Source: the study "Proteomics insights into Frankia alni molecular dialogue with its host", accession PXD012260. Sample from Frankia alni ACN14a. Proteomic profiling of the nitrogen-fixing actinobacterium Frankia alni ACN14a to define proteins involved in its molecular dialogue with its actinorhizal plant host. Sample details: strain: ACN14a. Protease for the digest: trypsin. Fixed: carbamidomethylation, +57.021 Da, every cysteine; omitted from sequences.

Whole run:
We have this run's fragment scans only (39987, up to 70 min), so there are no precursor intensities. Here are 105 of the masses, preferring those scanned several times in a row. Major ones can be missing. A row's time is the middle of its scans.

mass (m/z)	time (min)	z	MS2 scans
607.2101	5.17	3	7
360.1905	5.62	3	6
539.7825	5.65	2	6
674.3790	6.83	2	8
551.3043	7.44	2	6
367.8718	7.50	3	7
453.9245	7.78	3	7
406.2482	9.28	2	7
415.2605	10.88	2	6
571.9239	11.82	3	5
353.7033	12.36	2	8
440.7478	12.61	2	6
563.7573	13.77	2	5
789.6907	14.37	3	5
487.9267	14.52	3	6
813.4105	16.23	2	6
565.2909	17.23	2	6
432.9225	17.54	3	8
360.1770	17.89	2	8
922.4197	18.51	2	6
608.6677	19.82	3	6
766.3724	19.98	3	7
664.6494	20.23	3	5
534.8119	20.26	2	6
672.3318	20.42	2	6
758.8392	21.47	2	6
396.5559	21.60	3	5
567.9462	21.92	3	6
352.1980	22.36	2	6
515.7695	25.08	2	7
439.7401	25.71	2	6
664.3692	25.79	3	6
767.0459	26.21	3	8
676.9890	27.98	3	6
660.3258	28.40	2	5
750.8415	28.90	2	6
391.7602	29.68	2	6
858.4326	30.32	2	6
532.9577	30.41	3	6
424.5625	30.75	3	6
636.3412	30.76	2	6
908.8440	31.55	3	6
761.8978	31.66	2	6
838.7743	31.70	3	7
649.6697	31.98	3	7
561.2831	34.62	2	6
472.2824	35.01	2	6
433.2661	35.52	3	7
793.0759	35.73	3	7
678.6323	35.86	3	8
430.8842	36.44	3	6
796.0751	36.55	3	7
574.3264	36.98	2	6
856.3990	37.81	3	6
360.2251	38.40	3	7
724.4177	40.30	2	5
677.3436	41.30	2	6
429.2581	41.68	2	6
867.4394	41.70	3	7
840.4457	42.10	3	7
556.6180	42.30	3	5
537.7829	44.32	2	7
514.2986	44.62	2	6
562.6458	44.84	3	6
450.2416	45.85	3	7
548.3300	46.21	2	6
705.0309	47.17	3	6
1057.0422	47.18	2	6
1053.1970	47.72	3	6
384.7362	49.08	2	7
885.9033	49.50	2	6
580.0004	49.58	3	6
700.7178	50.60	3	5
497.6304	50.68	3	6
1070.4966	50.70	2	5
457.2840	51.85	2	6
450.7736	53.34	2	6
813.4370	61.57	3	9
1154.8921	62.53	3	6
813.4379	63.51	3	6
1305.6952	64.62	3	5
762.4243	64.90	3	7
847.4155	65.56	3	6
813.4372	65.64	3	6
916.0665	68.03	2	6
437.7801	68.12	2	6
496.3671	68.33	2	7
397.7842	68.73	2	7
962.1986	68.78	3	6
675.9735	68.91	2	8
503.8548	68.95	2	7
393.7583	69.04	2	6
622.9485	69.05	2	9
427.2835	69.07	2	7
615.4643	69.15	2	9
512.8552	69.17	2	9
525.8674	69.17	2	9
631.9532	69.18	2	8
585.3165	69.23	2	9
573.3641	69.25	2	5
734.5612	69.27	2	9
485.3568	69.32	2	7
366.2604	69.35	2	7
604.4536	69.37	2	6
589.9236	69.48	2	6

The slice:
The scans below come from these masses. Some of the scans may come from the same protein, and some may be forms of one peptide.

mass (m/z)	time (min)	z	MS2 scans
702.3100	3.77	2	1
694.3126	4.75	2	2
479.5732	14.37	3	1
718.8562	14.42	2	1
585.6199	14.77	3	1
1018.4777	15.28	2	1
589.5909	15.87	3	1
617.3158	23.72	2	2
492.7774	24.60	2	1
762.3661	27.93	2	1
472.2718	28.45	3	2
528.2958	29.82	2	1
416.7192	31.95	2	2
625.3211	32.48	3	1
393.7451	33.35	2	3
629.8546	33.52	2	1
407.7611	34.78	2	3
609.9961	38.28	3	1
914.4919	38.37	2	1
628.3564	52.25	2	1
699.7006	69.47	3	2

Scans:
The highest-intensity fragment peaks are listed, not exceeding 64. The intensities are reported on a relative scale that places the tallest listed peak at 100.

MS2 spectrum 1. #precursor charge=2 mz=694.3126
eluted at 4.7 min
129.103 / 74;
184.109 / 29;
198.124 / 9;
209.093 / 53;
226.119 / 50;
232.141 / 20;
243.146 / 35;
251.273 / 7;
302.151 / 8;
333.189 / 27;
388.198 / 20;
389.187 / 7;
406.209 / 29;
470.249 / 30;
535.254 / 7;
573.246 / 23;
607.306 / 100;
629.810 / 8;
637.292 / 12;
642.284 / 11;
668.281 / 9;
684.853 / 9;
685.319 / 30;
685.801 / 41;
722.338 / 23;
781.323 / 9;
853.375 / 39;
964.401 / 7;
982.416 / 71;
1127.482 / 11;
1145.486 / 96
Best match: NKYEMDHHTGR [99%]
From: Inorganic pyrophosphatase (ppa, Q0RBH9)
Annotated peaks:
226.119	b2-NH3
232.141	y2
243.146	b2
333.189	y3
388.198	b3-H2O
389.187	b3-NH3
406.209	b3
470.249	y4
535.254	b4
573.246	y9++
607.306	y5
637.292	y10++
685.801	precursor-NH3++
722.338	y6
781.323	b6
853.375	y7
964.401	y8-H2O
982.416	y8
1127.482	y9-H2O
1145.486	y9

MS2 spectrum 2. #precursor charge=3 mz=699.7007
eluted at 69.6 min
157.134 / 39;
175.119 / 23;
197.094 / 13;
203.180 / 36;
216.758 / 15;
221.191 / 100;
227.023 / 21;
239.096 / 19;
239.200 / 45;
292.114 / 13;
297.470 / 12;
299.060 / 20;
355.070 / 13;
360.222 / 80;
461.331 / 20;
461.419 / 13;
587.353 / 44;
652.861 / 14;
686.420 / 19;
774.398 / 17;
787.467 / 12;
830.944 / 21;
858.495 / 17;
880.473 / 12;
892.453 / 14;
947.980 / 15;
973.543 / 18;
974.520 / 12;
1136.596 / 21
Best match: unassigned

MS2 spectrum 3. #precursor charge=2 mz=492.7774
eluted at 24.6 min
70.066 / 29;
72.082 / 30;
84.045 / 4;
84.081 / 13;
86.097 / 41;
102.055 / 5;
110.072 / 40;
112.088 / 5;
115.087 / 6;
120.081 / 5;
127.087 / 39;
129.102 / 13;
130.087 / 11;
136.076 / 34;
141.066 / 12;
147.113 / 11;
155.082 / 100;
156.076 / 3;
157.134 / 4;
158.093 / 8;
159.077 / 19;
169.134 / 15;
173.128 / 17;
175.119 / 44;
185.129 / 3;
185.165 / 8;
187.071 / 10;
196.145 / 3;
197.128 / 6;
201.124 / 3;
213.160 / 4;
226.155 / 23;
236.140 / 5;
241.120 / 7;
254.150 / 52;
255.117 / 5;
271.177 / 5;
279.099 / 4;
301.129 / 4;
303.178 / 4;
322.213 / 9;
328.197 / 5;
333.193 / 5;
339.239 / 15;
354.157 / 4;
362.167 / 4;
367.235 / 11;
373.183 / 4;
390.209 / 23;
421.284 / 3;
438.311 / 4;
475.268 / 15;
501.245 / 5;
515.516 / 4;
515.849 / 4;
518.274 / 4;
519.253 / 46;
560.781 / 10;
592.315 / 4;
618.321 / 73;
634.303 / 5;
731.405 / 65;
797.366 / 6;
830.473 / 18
Best match: GPVLVESGAR [99%]
From: ATP-grasp domain-containing protein (FRAAL4655, Q0RGT9)
Annotated peaks:
70.066	immonium P
72.082	immonium V
84.045	immonium E-H2O
86.097	immonium L/I
102.055	immonium E
112.088	immonium R-NH3
127.087	a2
155.082	b2
158.093	y1-NH3
169.134	int(PV-CO)
175.119	y1
185.165	int(VL-CO)
197.128	int(PV)
213.160	int(VL)
226.155	a3
236.140	b3-H2O
254.150	b3
303.178	y3
339.239	a4
367.235	b4
373.183	y4-NH3
390.209	y4
501.245	y5-H2O
519.253	y5
618.321	y6
731.405	y7
830.473	y8

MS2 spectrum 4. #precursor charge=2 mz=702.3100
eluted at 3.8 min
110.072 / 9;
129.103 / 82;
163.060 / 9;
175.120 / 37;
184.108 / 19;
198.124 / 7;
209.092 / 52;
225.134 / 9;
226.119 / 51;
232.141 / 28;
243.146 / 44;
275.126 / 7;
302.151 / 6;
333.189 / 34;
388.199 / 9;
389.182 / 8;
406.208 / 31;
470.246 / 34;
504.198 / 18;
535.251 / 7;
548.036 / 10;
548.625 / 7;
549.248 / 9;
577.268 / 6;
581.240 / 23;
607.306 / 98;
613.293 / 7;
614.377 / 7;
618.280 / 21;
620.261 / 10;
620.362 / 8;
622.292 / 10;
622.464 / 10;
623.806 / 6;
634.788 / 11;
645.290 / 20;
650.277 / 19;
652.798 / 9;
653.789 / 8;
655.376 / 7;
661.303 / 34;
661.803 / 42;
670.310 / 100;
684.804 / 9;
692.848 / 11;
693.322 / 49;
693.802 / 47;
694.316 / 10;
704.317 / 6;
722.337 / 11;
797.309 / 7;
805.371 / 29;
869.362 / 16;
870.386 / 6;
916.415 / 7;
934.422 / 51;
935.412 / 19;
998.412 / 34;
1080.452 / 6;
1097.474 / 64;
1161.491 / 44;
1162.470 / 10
Relative to scan 1, the neutral mass is about 15.99 Da heavier. Shared peaks include scan 1's b2, b3, b4, y2, y3, y4, y5 and y6. Moved by the same mass, divided by the ion's charge: scan 1's b6 to 797.309, y7 to 869.362, y8 to 998.412, y9++ to 581.240, y10++ to 645.290.
Best match: NKYEM[+15.9949]DHHTGR [99%]
From: Inorganic pyrophosphatase (ppa, Q0RBH9)
Annotated peaks:
110.072	immonium H
175.120	y1
225.134	b2-H2O
226.119	b2-NH3
232.141	y2
243.146	b2
275.126	int(HH)
333.189	y3
388.199	b3-H2O
389.182	b3-NH3
406.208	b3
470.246	y4
535.251	b4
581.240	y9++
607.306	y5
613.293	y10-CH4SO++
645.290	y10++
670.310	precursor-CH4SO++
693.802	precursor-NH3++
704.317	y6-H2O
722.337	y6
797.309	b6
805.371	y7-CH4SO
869.362	y7
998.412	y8
1097.474	y9-CH4SO

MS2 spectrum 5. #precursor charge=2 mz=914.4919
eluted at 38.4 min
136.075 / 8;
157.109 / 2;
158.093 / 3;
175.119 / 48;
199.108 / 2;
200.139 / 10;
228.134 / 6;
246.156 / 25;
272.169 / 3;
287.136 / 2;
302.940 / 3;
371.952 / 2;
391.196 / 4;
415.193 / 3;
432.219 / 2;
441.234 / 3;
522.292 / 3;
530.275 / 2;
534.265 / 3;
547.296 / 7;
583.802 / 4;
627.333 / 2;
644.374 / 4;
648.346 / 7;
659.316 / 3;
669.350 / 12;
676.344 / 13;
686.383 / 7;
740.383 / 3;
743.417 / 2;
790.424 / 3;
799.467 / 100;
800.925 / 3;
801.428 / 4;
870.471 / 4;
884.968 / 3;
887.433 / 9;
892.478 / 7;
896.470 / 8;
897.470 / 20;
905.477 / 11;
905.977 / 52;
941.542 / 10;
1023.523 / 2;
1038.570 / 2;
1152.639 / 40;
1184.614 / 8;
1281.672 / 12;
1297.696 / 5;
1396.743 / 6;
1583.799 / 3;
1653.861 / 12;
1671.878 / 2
Best match: NLYREPNPTVLVQER [99%]
From: ATP-grasp domain-containing protein (FRAAL4655, Q0RGT9)
Annotated peaks:
136.075	immonium Y
157.109	y1-H2O
158.093	y1-NH3
175.119	y1
199.108	int(PT)
200.139	a2
228.134	b2
287.136	y2-NH3
391.196	b3
415.193	y3-NH3
432.219	y3
530.275	b4-NH3
534.265	b9-H2O++
547.296	b4
583.802	b10-H2O++
644.374	y5
648.346	a5
659.316	b5-NH3
676.344	b5
800.925	y13++
801.428	y13++ isotope
887.433	b7
905.477	precursor-H2O++
905.977	precursor-NH3++
941.542	y8
1038.570	y9-NH3
1152.639	y10
1184.614	b10
1281.672	y11
1297.696	b11
1396.743	b12
1583.799	y13-NH3
1653.861	b14

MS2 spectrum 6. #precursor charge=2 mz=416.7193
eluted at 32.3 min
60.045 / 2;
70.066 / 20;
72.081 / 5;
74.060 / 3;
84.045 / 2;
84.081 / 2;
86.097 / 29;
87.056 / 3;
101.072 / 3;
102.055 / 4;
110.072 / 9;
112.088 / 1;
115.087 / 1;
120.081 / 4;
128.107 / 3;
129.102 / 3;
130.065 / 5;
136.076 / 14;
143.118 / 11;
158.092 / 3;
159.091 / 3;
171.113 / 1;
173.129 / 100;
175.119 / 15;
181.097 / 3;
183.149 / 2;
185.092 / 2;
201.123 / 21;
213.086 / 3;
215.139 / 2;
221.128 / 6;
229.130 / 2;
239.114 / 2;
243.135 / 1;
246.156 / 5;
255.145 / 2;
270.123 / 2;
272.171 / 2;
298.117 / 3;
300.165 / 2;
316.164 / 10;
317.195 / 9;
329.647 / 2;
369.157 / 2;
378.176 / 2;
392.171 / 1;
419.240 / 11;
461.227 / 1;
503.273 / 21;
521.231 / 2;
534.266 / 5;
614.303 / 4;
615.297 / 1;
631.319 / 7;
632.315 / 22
Best match: SLEWAAR [99%]
From: ATP-grasp domain-containing protein (FRAAL4655, Q0RGT9)
Annotated peaks:
60.045	a1
84.045	immonium E-H2O
86.097	immonium L/I
102.055	immonium E
112.088	immonium R-NH3
158.092	y1-NH3
159.091	immonium W
173.129	a2
175.119	y1
201.123	b2
215.139	int(LE-CO)
229.130	y2-NH3
243.135	int(LE)
246.156	y2
300.165	y3-NH3
317.195	y3
503.273	y4
614.303	y5-H2O
632.315	y5

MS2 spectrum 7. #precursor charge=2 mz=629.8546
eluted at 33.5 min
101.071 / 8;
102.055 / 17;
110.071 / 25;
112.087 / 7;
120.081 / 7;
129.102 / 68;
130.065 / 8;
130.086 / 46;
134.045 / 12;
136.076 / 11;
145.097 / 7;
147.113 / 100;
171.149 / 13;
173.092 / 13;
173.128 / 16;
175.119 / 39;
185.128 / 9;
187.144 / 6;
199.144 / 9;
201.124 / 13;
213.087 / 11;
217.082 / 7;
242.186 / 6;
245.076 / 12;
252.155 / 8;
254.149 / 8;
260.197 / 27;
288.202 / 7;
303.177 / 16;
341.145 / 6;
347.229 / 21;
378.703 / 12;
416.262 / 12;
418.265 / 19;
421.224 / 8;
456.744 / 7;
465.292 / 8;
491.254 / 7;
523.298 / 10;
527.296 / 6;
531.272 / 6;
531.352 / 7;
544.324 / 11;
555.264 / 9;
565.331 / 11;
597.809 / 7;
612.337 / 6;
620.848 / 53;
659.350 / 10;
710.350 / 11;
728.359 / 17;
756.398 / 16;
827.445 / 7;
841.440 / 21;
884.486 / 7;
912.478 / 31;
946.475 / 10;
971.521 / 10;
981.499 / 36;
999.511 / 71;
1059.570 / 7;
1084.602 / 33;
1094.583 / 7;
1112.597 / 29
Best match: EAEREILASIK [99%]
From: Inorganic pyrophosphatase (ppa, Q0RBH9)
Annotated peaks:
102.055	a1
112.087	immonium R-NH3
129.102	y1-H2O
130.086	y1-NH3
147.113	y1
173.092	a2
173.128	int(SI-CO)
185.128	int(LA)
201.124	int(SI)
242.186	y2-H2O
260.197	y2
347.229	y3
418.265	y4
421.224	b7++
456.744	b8++
465.292	y8++
491.254	b9-H2O++
531.352	y5
565.331	y10++
620.848	precursor-H2O++
710.350	b6-H2O
728.359	b6
841.440	b7
884.486	a8
912.478	b8
971.521	a9
981.499	b9-H2O
999.511	b9
1084.602	a10
1094.583	b10-H2O
1112.597	b10

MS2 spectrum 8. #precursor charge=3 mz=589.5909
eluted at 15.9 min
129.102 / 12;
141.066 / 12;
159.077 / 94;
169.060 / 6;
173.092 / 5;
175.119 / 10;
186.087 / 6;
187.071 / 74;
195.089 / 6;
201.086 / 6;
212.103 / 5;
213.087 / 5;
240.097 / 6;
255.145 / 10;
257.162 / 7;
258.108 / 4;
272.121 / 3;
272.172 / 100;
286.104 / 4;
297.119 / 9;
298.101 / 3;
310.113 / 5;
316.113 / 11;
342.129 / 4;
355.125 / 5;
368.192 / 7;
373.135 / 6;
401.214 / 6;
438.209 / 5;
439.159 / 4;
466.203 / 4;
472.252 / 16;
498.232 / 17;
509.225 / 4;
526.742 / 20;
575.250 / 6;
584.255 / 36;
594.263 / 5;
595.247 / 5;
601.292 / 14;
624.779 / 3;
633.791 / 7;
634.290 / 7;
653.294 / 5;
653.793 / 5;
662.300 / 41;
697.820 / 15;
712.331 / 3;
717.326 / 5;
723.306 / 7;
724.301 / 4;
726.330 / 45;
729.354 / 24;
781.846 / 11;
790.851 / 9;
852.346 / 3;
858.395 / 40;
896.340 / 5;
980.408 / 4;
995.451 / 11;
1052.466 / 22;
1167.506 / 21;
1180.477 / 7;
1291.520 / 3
Best match: DAEGAGVDGHEQEAEPR [99%]
From: Inorganic pyrophosphatase (ppa, Q0RBH9)
Annotated peaks:
159.077	a2
169.060	b2-H2O
173.092	int(AE-CO)
175.119	y1
186.087	int(GAG)
187.071	b2
195.089	int(GH)
201.086	int(AE)
240.097	int(EQ-H2O)
255.145	y2-NH3
258.108	int(EQ)
272.172	y2
298.101	b3-H2O
310.113	int(DGH)
316.113	b3
355.125	b4-H2O
373.135	b4
401.214	y3
439.159	int(DGHE)
472.252	y4
498.232	y8++
526.742	y9++
575.250	y10-H2O++
584.255	y10++
601.292	y5
624.779	y11-H2O++
633.791	y11++
634.290	y11++ isotope
653.294	y12-H2O++
653.793	y12-NH3++
662.300	y12++
697.820	y13++
712.331	y6-NH3
717.326	y14-H2O++
726.330	y14++
729.354	y6
781.846	y15-H2O++
790.851	y15++
858.395	y7
995.451	y8
1052.466	y9
1167.506	y10

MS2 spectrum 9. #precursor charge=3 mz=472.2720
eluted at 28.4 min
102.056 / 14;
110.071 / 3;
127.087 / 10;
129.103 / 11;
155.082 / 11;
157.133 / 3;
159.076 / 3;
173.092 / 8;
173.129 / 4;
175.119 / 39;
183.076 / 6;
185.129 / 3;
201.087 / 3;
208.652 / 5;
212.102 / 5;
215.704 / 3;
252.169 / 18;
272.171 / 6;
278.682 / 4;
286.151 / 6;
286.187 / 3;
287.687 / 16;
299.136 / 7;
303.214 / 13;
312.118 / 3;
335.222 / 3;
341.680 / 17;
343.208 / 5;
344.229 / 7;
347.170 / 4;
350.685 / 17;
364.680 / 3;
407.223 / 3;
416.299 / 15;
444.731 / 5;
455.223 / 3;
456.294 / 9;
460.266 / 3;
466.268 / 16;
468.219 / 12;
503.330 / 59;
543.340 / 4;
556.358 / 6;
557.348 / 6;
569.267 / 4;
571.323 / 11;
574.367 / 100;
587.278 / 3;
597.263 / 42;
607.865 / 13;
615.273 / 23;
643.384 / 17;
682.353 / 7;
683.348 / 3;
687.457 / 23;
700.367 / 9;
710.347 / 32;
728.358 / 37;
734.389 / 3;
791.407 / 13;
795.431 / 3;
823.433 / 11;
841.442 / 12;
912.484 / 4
Relative to scan 7, this peptide measures about 156.10 Da heavier. The peaks in common include that scan's b6, b7 and b8. Shifted by that mass: that scan's y1 to 303.214 (y2 here), y2 to 416.299 (y3 here), y3 to 503.330 (y4 here), y4 to 574.367 (y5 here), y5 to 687.457 (y6 here).
Best match: EAEREILASIKR [99%]
From: Inorganic pyrophosphatase (ppa, Q0RBH9)
Annotated peaks:
102.056	a1
157.133	int(LA-CO)
159.076	int(AS)
173.092	a2
175.119	y1
183.076	b2-H2O
185.129	int(LA)
201.087	b2
208.652	y3++
252.169	y4++
278.682	y5-H2O++
286.151	int(ER)
286.187	y2-NH3
287.687	y5++
299.136	b5-H2O++
303.214	y2
312.118	b3-H2O
335.222	y6-H2O++
344.229	y6++
364.680	b6++
416.299	y3
466.268	precursor-H2O+++
468.219	b4-H2O
503.330	y4
543.340	y9++
556.358	y5-H2O
574.367	y5
587.278	a5
597.263	b5-H2O
607.865	y10++
615.273	b5
643.384	y11++
687.457	y6
700.367	a6
710.347	b6-H2O
728.358	b6
823.433	b7-H2O
841.442	b7
912.484	b8

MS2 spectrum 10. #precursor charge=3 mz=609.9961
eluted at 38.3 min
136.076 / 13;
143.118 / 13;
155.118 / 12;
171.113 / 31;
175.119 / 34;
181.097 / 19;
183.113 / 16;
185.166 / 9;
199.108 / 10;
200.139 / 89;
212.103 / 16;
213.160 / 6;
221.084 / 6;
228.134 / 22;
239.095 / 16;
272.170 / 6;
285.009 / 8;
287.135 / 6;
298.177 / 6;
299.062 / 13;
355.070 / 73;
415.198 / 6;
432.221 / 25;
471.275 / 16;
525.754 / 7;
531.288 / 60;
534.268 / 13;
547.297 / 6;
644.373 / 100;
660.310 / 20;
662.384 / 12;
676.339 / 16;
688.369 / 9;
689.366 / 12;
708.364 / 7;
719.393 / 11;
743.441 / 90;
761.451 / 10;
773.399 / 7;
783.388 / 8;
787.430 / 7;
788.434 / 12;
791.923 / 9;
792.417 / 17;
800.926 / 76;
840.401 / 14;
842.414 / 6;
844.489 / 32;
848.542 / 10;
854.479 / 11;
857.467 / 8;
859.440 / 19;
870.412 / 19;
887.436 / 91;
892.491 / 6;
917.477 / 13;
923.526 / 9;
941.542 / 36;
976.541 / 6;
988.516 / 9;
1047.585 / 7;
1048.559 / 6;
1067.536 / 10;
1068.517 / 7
The same neutral mass as scan 5, at another charge and at about the same time. The peaks in common include that scan's b4, b5, b7, y1, y3, y5, y8 and y13++.
Best match: NLYREPNPTVLVQER [99%]
From: ATP-grasp domain-containing protein (FRAAL4655, Q0RGT9)
Annotated peaks:
136.076	immonium Y
171.113	int(PT-CO)
175.119	y1
181.097	int(PT-H2O)
185.166	int(VL-CO)
199.108	int(PT)
200.139	a2
212.103	int(PN)
213.160	int(VL)
228.134	b2
287.135	y2-NH3
298.177	int(PTV)
415.198	y3-NH3
432.221	y3
471.275	y8++
531.288	y4
534.268	b9-H2O++
547.297	b4
644.373	y5
676.339	b5
719.393	y12++
743.441	y6
773.399	b6
791.923	y13-H2O++
792.417	y13-NH3++
800.926	y13++
844.489	y7
857.467	y14++
859.440	a7
870.412	b7-NH3
887.436	b7
923.526	y8-H2O
941.542	y8
1067.536	b9-H2O
1068.517	b9-NH3

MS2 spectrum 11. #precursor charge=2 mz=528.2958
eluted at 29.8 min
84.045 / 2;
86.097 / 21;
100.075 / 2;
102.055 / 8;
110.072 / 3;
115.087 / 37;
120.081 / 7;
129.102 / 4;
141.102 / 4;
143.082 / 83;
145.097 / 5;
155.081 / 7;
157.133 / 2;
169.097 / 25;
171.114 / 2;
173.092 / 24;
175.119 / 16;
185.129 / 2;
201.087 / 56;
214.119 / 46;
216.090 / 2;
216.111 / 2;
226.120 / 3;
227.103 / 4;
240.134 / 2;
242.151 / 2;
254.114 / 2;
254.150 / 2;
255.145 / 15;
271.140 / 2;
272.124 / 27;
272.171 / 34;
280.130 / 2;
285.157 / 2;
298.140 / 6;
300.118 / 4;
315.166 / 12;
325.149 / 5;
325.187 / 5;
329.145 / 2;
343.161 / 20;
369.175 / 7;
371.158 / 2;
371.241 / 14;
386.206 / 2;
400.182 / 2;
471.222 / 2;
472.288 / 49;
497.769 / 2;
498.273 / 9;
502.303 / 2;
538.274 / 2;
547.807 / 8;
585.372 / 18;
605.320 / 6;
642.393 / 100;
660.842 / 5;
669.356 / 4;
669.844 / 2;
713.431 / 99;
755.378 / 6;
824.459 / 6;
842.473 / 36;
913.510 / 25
Best match: AAAEAGLTVPR [99%]
From: ATP-grasp domain-containing protein (FRAAL4655, Q0RGT9)
Annotated peaks:
84.045	immonium E-H2O
86.097	immonium L/I
102.055	immonium E
115.087	a2
143.082	b2
171.114	int(GL)
173.092	int(AE-CO)
175.119	y1
201.087	int(AE)
214.119	b3
242.151	int(AGL)
254.114	int(AAE-H2O)
255.145	y2-NH3
272.124	int(AAE)
272.171	y2
315.166	a4
325.149	b4-H2O
329.145	int(AEAG)
343.161	b4
371.241	y3
471.222	b6
472.288	y4
585.372	y5
642.393	y6
713.431	y7
824.459	y8-H2O
842.473	y8
913.510	y9

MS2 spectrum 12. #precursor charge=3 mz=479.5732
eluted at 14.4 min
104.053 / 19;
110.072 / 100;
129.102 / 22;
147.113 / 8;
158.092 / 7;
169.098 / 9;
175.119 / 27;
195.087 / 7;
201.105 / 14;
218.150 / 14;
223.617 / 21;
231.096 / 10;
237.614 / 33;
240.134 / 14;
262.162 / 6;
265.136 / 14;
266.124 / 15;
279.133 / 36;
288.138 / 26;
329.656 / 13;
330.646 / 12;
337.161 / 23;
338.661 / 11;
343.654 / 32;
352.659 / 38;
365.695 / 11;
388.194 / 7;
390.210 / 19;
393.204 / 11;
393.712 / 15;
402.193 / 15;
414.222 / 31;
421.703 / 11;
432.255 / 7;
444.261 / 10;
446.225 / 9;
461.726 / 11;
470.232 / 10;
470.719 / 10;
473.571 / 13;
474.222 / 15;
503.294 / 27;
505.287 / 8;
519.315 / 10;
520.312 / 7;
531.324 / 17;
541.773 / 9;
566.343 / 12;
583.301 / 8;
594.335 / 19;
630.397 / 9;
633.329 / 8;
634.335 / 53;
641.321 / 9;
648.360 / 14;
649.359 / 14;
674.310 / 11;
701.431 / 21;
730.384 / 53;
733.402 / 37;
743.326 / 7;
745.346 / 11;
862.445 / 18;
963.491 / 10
Best match: HGAAHTEVMITNR [99%]
From: ATP-grasp domain-containing protein (FRAAL4655, Q0RGT9)
Annotated peaks:
104.053	immonium M
110.072	immonium H
158.092	y1-NH3
175.119	y1
195.087	b2
231.096	int(TE)
237.614	b5++
266.124	b3
279.133	b6-H2O++
288.138	b6++
337.161	b4
343.654	b7-H2O++
352.659	b7++
390.210	y3
402.193	b8++
446.225	a5
473.571	precursor-H2O+++
474.222	b5
503.294	y4
541.773	y9-H2O++
634.335	y5
641.321	y12-H2O++
733.402	y6
862.445	y7
963.491	y8

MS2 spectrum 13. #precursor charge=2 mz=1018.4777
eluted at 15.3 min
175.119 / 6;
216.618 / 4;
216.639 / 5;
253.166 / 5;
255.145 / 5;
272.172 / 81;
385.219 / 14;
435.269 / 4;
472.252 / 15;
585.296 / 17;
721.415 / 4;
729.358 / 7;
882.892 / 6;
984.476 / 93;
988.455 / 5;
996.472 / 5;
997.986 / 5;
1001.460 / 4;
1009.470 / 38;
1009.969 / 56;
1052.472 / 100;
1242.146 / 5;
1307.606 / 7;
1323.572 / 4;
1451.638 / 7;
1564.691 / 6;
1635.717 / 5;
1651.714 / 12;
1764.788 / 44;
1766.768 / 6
Relative to scan 8, this peptide measures about 269.19 Da heavier. Shared peaks include that scan's y1, y2, y4, y6 and y9. Shifted by that mass: that scan's b3 to 585.296 (b5 here).
Best match: LRDAEGAGVDGHEQEAEPR [99%]
From: Inorganic pyrophosphatase (ppa, Q0RBH9)
Annotated peaks:
175.119	y1
253.166	b2-NH3
255.145	y2-NH3
272.172	y2
385.219	b3
472.252	y4
585.296	b5
729.358	y6
882.892	b17++
984.476	b10
1009.470	precursor-H2O++
1009.969	precursor-NH3++
1052.472	y9
1307.606	b13
1323.572	y12
1451.638	y14
1564.691	b15
1635.717	b16
1651.714	y16
1764.788	b17
1766.768	y17

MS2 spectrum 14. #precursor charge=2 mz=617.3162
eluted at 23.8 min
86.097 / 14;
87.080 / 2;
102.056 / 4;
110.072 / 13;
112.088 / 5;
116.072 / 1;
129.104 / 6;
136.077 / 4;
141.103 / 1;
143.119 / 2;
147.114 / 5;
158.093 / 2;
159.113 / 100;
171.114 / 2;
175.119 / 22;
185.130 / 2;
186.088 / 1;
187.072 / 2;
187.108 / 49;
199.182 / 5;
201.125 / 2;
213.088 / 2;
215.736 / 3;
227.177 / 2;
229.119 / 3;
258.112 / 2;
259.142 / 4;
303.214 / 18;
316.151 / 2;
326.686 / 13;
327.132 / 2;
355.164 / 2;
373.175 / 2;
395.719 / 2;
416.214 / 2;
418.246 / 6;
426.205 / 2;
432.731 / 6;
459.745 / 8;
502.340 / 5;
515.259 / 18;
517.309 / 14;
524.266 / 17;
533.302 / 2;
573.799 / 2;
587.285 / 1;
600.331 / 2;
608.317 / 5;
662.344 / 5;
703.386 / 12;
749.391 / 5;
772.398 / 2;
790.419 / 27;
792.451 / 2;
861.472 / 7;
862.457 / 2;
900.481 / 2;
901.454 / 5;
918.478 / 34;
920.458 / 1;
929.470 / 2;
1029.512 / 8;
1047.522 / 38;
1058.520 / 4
Best match: SVEGASWVDRK [99%]
From: Inorganic pyrophosphatase (ppa, Q0RBH9)
Annotated peaks:
102.056	immonium E
112.088	immonium R-NH3
129.104	y1-H2O
147.114	y1
159.113	a2
187.072	int(EG)
187.108	b2
201.125	int(VE-CO)
229.119	int(VE)
303.214	y2
316.151	b3
355.164	b4-H2O
373.175	b4
395.719	y6++
418.246	y3
426.205	b5-H2O
459.745	y8++
515.259	y9-H2O++
517.309	y4
524.266	y9++
573.799	y10++
608.317	precursor-H2O++
703.386	y5
772.398	y6-H2O
790.419	y6
861.472	y7
900.481	y8-H2O
901.454	y8-NH3
918.478	y8
1029.512	y9-H2O
1047.522	y9

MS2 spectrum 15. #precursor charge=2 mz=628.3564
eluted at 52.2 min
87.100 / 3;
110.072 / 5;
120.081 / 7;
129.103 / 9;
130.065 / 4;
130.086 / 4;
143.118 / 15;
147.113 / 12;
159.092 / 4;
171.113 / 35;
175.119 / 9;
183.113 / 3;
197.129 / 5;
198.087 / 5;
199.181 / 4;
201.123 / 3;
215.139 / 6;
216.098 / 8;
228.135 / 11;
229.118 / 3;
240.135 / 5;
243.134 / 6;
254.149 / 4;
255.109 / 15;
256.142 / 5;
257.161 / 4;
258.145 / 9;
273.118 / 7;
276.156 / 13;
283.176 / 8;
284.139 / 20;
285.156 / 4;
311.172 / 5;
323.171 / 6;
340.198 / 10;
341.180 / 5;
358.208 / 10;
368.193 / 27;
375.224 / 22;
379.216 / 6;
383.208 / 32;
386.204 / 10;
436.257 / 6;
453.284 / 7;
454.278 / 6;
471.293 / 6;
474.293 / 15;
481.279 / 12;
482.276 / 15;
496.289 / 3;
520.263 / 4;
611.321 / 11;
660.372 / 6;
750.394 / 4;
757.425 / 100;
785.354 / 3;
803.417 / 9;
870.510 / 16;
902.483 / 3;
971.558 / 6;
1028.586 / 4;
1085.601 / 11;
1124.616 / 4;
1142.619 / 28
Best match: LGGGTLPWVVEK [99%]
From: ATP-grasp domain-containing protein (FRAAL4655, Q0RGT9)
Annotated peaks:
129.103	y1-H2O
130.086	y1-NH3
143.118	a2
147.113	y1
159.092	immonium W
171.113	b2
197.129	int(TL-H2O)
198.087	int(GGT-H2O)
201.123	int(VE-CO)
215.139	int(TL)
216.098	int(GGT)
228.135	b3
229.118	int(VE)
256.142	int(PW-CO)
257.161	a4
258.145	y2-H2O
273.118	int(GGGT)
276.156	y2
284.139	int(PW)
285.156	b4
358.208	a5
368.193	b5-H2O
375.224	y3
379.216	y6++
383.208	int(PWV)
386.204	b5
474.293	y4
481.279	b6-H2O
482.276	int(PWVV)
496.289	int(LPWV)
611.321	int(PWVVE)
660.372	y5
757.425	y6
870.510	y7
971.558	y8
1028.586	y9
1085.601	y10
1124.616	y11-H2O
1142.619	y11

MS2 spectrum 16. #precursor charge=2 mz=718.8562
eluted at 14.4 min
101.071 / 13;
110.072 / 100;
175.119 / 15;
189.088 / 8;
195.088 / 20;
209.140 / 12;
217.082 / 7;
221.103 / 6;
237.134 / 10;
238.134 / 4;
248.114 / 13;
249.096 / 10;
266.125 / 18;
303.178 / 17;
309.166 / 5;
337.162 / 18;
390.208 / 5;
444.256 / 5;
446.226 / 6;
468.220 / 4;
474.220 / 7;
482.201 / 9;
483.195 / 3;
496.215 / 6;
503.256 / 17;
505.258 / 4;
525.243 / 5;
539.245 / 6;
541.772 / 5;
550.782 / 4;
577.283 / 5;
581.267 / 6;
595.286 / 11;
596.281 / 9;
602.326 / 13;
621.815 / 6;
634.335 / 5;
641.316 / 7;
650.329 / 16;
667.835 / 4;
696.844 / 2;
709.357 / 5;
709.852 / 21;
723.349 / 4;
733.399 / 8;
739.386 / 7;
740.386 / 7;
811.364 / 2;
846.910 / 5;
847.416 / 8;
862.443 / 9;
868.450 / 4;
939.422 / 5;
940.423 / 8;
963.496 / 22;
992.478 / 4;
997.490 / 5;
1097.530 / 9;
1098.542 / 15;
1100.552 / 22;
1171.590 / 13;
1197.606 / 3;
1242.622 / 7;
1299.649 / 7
Same neutral mass as scan 12, in a different charge state and at about the same time. The peaks in common include scan 12's b4, b5, y1, y3, y5, y6, y7 and y8.
Best match: HGAAHTEVMITNR [99%]
From: ATP-grasp domain-containing protein (FRAAL4655, Q0RGT9)
Annotated peaks:
110.072	immonium H
175.119	y1
195.088	b2
238.134	a3
248.114	b3-H2O
266.125	b3
309.166	a4
337.162	b4
390.208	y3
446.226	a5
474.220	b5
541.772	y9-H2O++
550.782	y9++
621.815	y11++
634.335	y5
641.316	y12-H2O++
650.329	y12++
709.852	precursor-H2O++
733.399	y6
862.443	y7
963.496	y8
1100.552	y9
1171.590	y10
1242.622	y11
1299.649	y12

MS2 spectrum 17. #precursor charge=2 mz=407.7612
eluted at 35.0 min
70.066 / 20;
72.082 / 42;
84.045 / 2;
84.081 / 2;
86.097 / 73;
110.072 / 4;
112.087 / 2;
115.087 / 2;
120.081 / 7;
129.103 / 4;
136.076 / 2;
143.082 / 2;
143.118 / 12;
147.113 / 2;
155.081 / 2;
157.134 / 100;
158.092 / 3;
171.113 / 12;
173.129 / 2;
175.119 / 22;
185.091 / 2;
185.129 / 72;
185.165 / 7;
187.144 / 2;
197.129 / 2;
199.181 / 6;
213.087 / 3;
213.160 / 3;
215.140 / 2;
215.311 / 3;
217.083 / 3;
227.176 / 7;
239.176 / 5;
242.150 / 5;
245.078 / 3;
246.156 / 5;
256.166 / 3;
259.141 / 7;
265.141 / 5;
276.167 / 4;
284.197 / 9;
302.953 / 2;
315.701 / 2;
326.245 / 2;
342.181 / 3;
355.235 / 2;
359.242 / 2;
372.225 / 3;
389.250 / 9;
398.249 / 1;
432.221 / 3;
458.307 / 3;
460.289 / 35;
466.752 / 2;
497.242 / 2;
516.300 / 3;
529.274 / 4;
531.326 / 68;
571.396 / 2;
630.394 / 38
Best match: ALVAALTR [99%]
From: ATP-grasp domain-containing protein (FRAAL4655, Q0RGT9)
Annotated peaks:
72.082	immonium V
86.097	immonium L/I
112.087	immonium R-NH3
115.087	int(AA-CO)
143.082	int(AA)
143.118	int(VA-CO)
157.134	a2
158.092	y1-NH3
171.113	int(VA)
175.119	y1
185.129	b2
185.165	int(LV-CO)
187.144	int(LT-CO)
197.129	int(LT-H2O)
213.160	int(LV)
215.140	int(LT)
242.150	int(VAA)
256.166	int(AAL)
259.141	y2-NH3
276.167	y2
284.197	b3
315.701	y6++
355.235	b4
372.225	y3-NH3
389.250	y3
460.289	y4
531.326	y5
630.394	y6

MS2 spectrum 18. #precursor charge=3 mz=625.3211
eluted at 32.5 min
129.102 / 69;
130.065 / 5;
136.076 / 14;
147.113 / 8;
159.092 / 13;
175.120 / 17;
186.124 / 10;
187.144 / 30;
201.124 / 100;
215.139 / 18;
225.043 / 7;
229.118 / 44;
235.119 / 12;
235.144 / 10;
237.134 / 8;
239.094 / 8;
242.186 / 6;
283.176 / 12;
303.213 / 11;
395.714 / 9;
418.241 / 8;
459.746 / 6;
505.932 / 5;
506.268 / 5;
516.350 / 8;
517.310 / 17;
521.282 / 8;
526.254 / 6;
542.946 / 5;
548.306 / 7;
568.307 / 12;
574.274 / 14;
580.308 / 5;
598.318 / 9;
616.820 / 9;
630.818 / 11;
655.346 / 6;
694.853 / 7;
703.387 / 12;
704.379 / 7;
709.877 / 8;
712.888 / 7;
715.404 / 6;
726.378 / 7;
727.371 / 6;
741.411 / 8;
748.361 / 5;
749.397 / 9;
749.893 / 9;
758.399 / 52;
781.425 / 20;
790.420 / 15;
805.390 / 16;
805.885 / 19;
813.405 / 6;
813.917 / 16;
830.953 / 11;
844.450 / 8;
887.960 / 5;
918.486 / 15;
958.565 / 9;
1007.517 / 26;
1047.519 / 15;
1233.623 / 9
Best match: DLEPGKSVEGASWVDRK selected as M+1 [99%]
From: Inorganic pyrophosphatase (ppa, Q0RBH9)
Annotated peaks:
129.102	y1-H2O
147.113	y1
159.092	immonium W
186.124	int(GK)
201.124	a2
229.118	b2
283.176	int(PGK)
303.213	y2
395.714	y6++
418.241	y3
459.746	y8++
505.932	y14+++
506.268	y14+++ isotope
517.310	y4
598.318	int(PGKSVE)
703.387	y5
709.877	y13++
749.397	y14-H2O++
749.893	y14-NH3++
758.399	y14++
790.420	y6
813.917	y15-H2O++
918.486	y8
1047.519	y9
1233.623	y11

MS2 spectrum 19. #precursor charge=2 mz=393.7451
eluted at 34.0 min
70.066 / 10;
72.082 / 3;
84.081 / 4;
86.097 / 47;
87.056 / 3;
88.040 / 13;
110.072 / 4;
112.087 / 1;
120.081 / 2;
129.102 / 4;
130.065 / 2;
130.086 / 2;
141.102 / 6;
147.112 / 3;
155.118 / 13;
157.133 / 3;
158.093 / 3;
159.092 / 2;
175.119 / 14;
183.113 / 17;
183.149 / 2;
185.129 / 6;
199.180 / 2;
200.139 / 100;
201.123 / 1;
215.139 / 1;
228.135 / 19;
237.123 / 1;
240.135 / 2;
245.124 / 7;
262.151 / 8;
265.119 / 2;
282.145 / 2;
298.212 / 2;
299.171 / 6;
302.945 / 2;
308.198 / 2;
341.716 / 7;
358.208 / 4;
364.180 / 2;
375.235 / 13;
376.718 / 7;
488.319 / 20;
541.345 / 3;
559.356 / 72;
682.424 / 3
Best match: NIALISR [99%]
From: ATP-grasp domain-containing protein (FRAAL4655, Q0RGT9)
Annotated peaks:
86.097	immonium L/I
87.056	a1
112.087	immonium R-NH3
157.133	int(IA-CO)
158.093	y1-NH3
175.119	y1
183.113	int(IS-H2O)
185.129	int(IA)
200.139	a2
201.123	int(IS)
228.135	b2
245.124	y2-NH3
262.151	y2
282.145	b3-NH3
298.212	int(IAL)
299.171	b3
358.208	y3-NH3
375.235	y3
488.319	y4
541.345	y5-H2O
559.356	y5

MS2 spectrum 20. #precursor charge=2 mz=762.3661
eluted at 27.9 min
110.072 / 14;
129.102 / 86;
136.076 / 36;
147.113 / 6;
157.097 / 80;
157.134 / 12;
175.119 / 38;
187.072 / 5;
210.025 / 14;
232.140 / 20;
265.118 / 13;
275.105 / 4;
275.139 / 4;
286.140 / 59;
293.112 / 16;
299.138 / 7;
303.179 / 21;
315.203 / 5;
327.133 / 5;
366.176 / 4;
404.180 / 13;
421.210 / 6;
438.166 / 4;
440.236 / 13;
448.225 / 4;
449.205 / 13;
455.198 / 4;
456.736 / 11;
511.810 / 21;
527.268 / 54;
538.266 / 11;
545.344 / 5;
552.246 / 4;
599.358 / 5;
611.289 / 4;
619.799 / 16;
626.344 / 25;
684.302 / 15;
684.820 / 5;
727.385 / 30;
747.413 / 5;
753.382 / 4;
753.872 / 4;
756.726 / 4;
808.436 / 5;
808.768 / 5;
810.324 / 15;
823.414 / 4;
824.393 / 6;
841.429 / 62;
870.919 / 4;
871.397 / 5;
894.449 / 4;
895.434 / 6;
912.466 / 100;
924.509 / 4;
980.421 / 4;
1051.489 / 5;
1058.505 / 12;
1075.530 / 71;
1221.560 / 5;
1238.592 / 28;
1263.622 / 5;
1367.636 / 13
Best match: GVEYYANTVSHAGR [99%]
From: ATP-grasp domain-containing protein (FRAAL4655, Q0RGT9)
Annotated peaks:
110.072	immonium H
129.102	a2
136.076	immonium Y
157.097	b2
175.119	y1
232.140	y2
265.118	int(EY-CO)
275.105	int(EY-H2O)
286.140	b3
293.112	int(EY)
299.138	int(YY-CO)
303.179	y3
327.133	int(YY)
421.210	a4
440.236	y4
448.225	y9-NH3++
449.205	b4
456.736	y9++
527.268	y5
538.266	y10++
619.799	y11++
727.385	y7
823.414	y8-H2O
841.429	y8
894.449	y9-H2O
895.434	y9-NH3
912.466	y9
1058.505	y10-NH3
1075.530	y10
1221.560	b11
1238.592	y11
1367.636	y12

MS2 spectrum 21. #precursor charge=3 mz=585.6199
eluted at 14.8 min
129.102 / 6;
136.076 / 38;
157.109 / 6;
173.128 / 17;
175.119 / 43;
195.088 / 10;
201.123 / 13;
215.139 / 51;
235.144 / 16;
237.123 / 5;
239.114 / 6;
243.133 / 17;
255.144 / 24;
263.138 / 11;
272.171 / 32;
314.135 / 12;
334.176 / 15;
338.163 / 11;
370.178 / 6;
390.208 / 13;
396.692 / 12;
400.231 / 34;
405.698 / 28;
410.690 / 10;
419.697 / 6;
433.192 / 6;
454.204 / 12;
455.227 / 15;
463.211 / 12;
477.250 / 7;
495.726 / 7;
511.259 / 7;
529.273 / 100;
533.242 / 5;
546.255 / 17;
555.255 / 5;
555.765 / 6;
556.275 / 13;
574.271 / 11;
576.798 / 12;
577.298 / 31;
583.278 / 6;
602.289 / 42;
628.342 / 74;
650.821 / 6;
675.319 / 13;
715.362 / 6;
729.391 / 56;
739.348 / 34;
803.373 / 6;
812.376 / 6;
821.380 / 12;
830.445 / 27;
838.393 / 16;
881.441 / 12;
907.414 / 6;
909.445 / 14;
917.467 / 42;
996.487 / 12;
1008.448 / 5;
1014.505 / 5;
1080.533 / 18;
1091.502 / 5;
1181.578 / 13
Best match: LEGHHTYSTTVEQPR [99%]
From: DUF6879 domain-containing protein (FRAAL6348, Q0RC57)
Annotated peaks:
136.076	immonium Y
157.109	y1-H2O
173.128	int(TV-CO)
175.119	y1
195.088	int(GH)
201.123	int(TV)
215.139	a2
239.114	int(HT)
243.133	b2
255.144	y2-NH3
272.171	y2
338.163	b6++
400.231	y3
410.690	b7-H2O++
419.697	b7++
433.192	int(GHHT)
454.204	b8-H2O++
463.211	b8++
511.259	y4-H2O
529.273	y4
555.255	b10-H2O++
574.271	b5
628.342	y5
650.821	y11-H2O++
675.319	b6
729.391	y6
812.376	y14-H2O++
821.380	y14++
830.445	y7
838.393	b7
907.414	b8-H2O
917.467	y8
1008.448	b9-H2O
1080.533	y9
1181.578	y10

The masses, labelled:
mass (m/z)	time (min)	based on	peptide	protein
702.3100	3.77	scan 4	NKYEM[+15.9949]DHHTGR	ppa
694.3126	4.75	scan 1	NKYEMDHHTGR	ppa
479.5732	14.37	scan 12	HGAAHTEVMITNR	ATP-grasp domain-containing protein (Q0RGT9)
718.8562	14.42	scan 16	HGAAHTEVMITNR	ATP-grasp domain-containing protein (Q0RGT9)
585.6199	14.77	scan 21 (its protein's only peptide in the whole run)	LEGHHTYSTTVEQPR	DUF6879 domain-containing protein (Q0RC57) (rests on one peptide)
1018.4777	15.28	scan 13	LRDAEGAGVDGHEQEAEPR	ppa
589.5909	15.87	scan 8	DAEGAGVDGHEQEAEPR	ppa
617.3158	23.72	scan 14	SVEGASWVDRK	ppa
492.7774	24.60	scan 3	GPVLVESGAR	ATP-grasp domain-containing protein (Q0RGT9)
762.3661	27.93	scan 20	GVEYYANTVSHAGR	ATP-grasp domain-containing protein (Q0RGT9)
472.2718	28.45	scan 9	EAEREILASIKR	ppa
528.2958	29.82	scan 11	AAAEAGLTVPR	ATP-grasp domain-containing protein (Q0RGT9)
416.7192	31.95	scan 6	SLEWAAR	ATP-grasp domain-containing protein (Q0RGT9)
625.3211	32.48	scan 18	DLEPGKSVEGASWVDRK selected as M+1	ppa
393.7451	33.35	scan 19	NIALISR	ATP-grasp domain-containing protein (Q0RGT9)
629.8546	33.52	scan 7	EAEREILASIK	ppa
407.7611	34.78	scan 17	ALVAALTR	ATP-grasp domain-containing protein (Q0RGT9)
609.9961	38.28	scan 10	NLYREPNPTVLVQER	ATP-grasp domain-containing protein (Q0RGT9)
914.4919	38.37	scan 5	NLYREPNPTVLVQER	ATP-grasp domain-containing protein (Q0RGT9)
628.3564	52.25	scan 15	LGGGTLPWVVEK	ATP-grasp domain-containing protein (Q0RGT9)
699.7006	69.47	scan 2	unknown	-

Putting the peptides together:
- Scans 1, 4, 7, 8, 9, 13, 14 and 18: 7 peptides of Inorganic pyrophosphatase (ppa, Q0RBH9). These scans cover residues 24-34 and 137-184 of its 186 residues.
- Scans 3, 5, 6, 10, 11, 12, 15, 16, 17, 19 and 20: 9 peptides of ATP-grasp domain-containing protein (FRAAL4655, Q0RGT9). These scans cover residues 10-17, 109-119, 175-189, 192-205, 257-291, 327-333 and 340-346 of its 407 residues.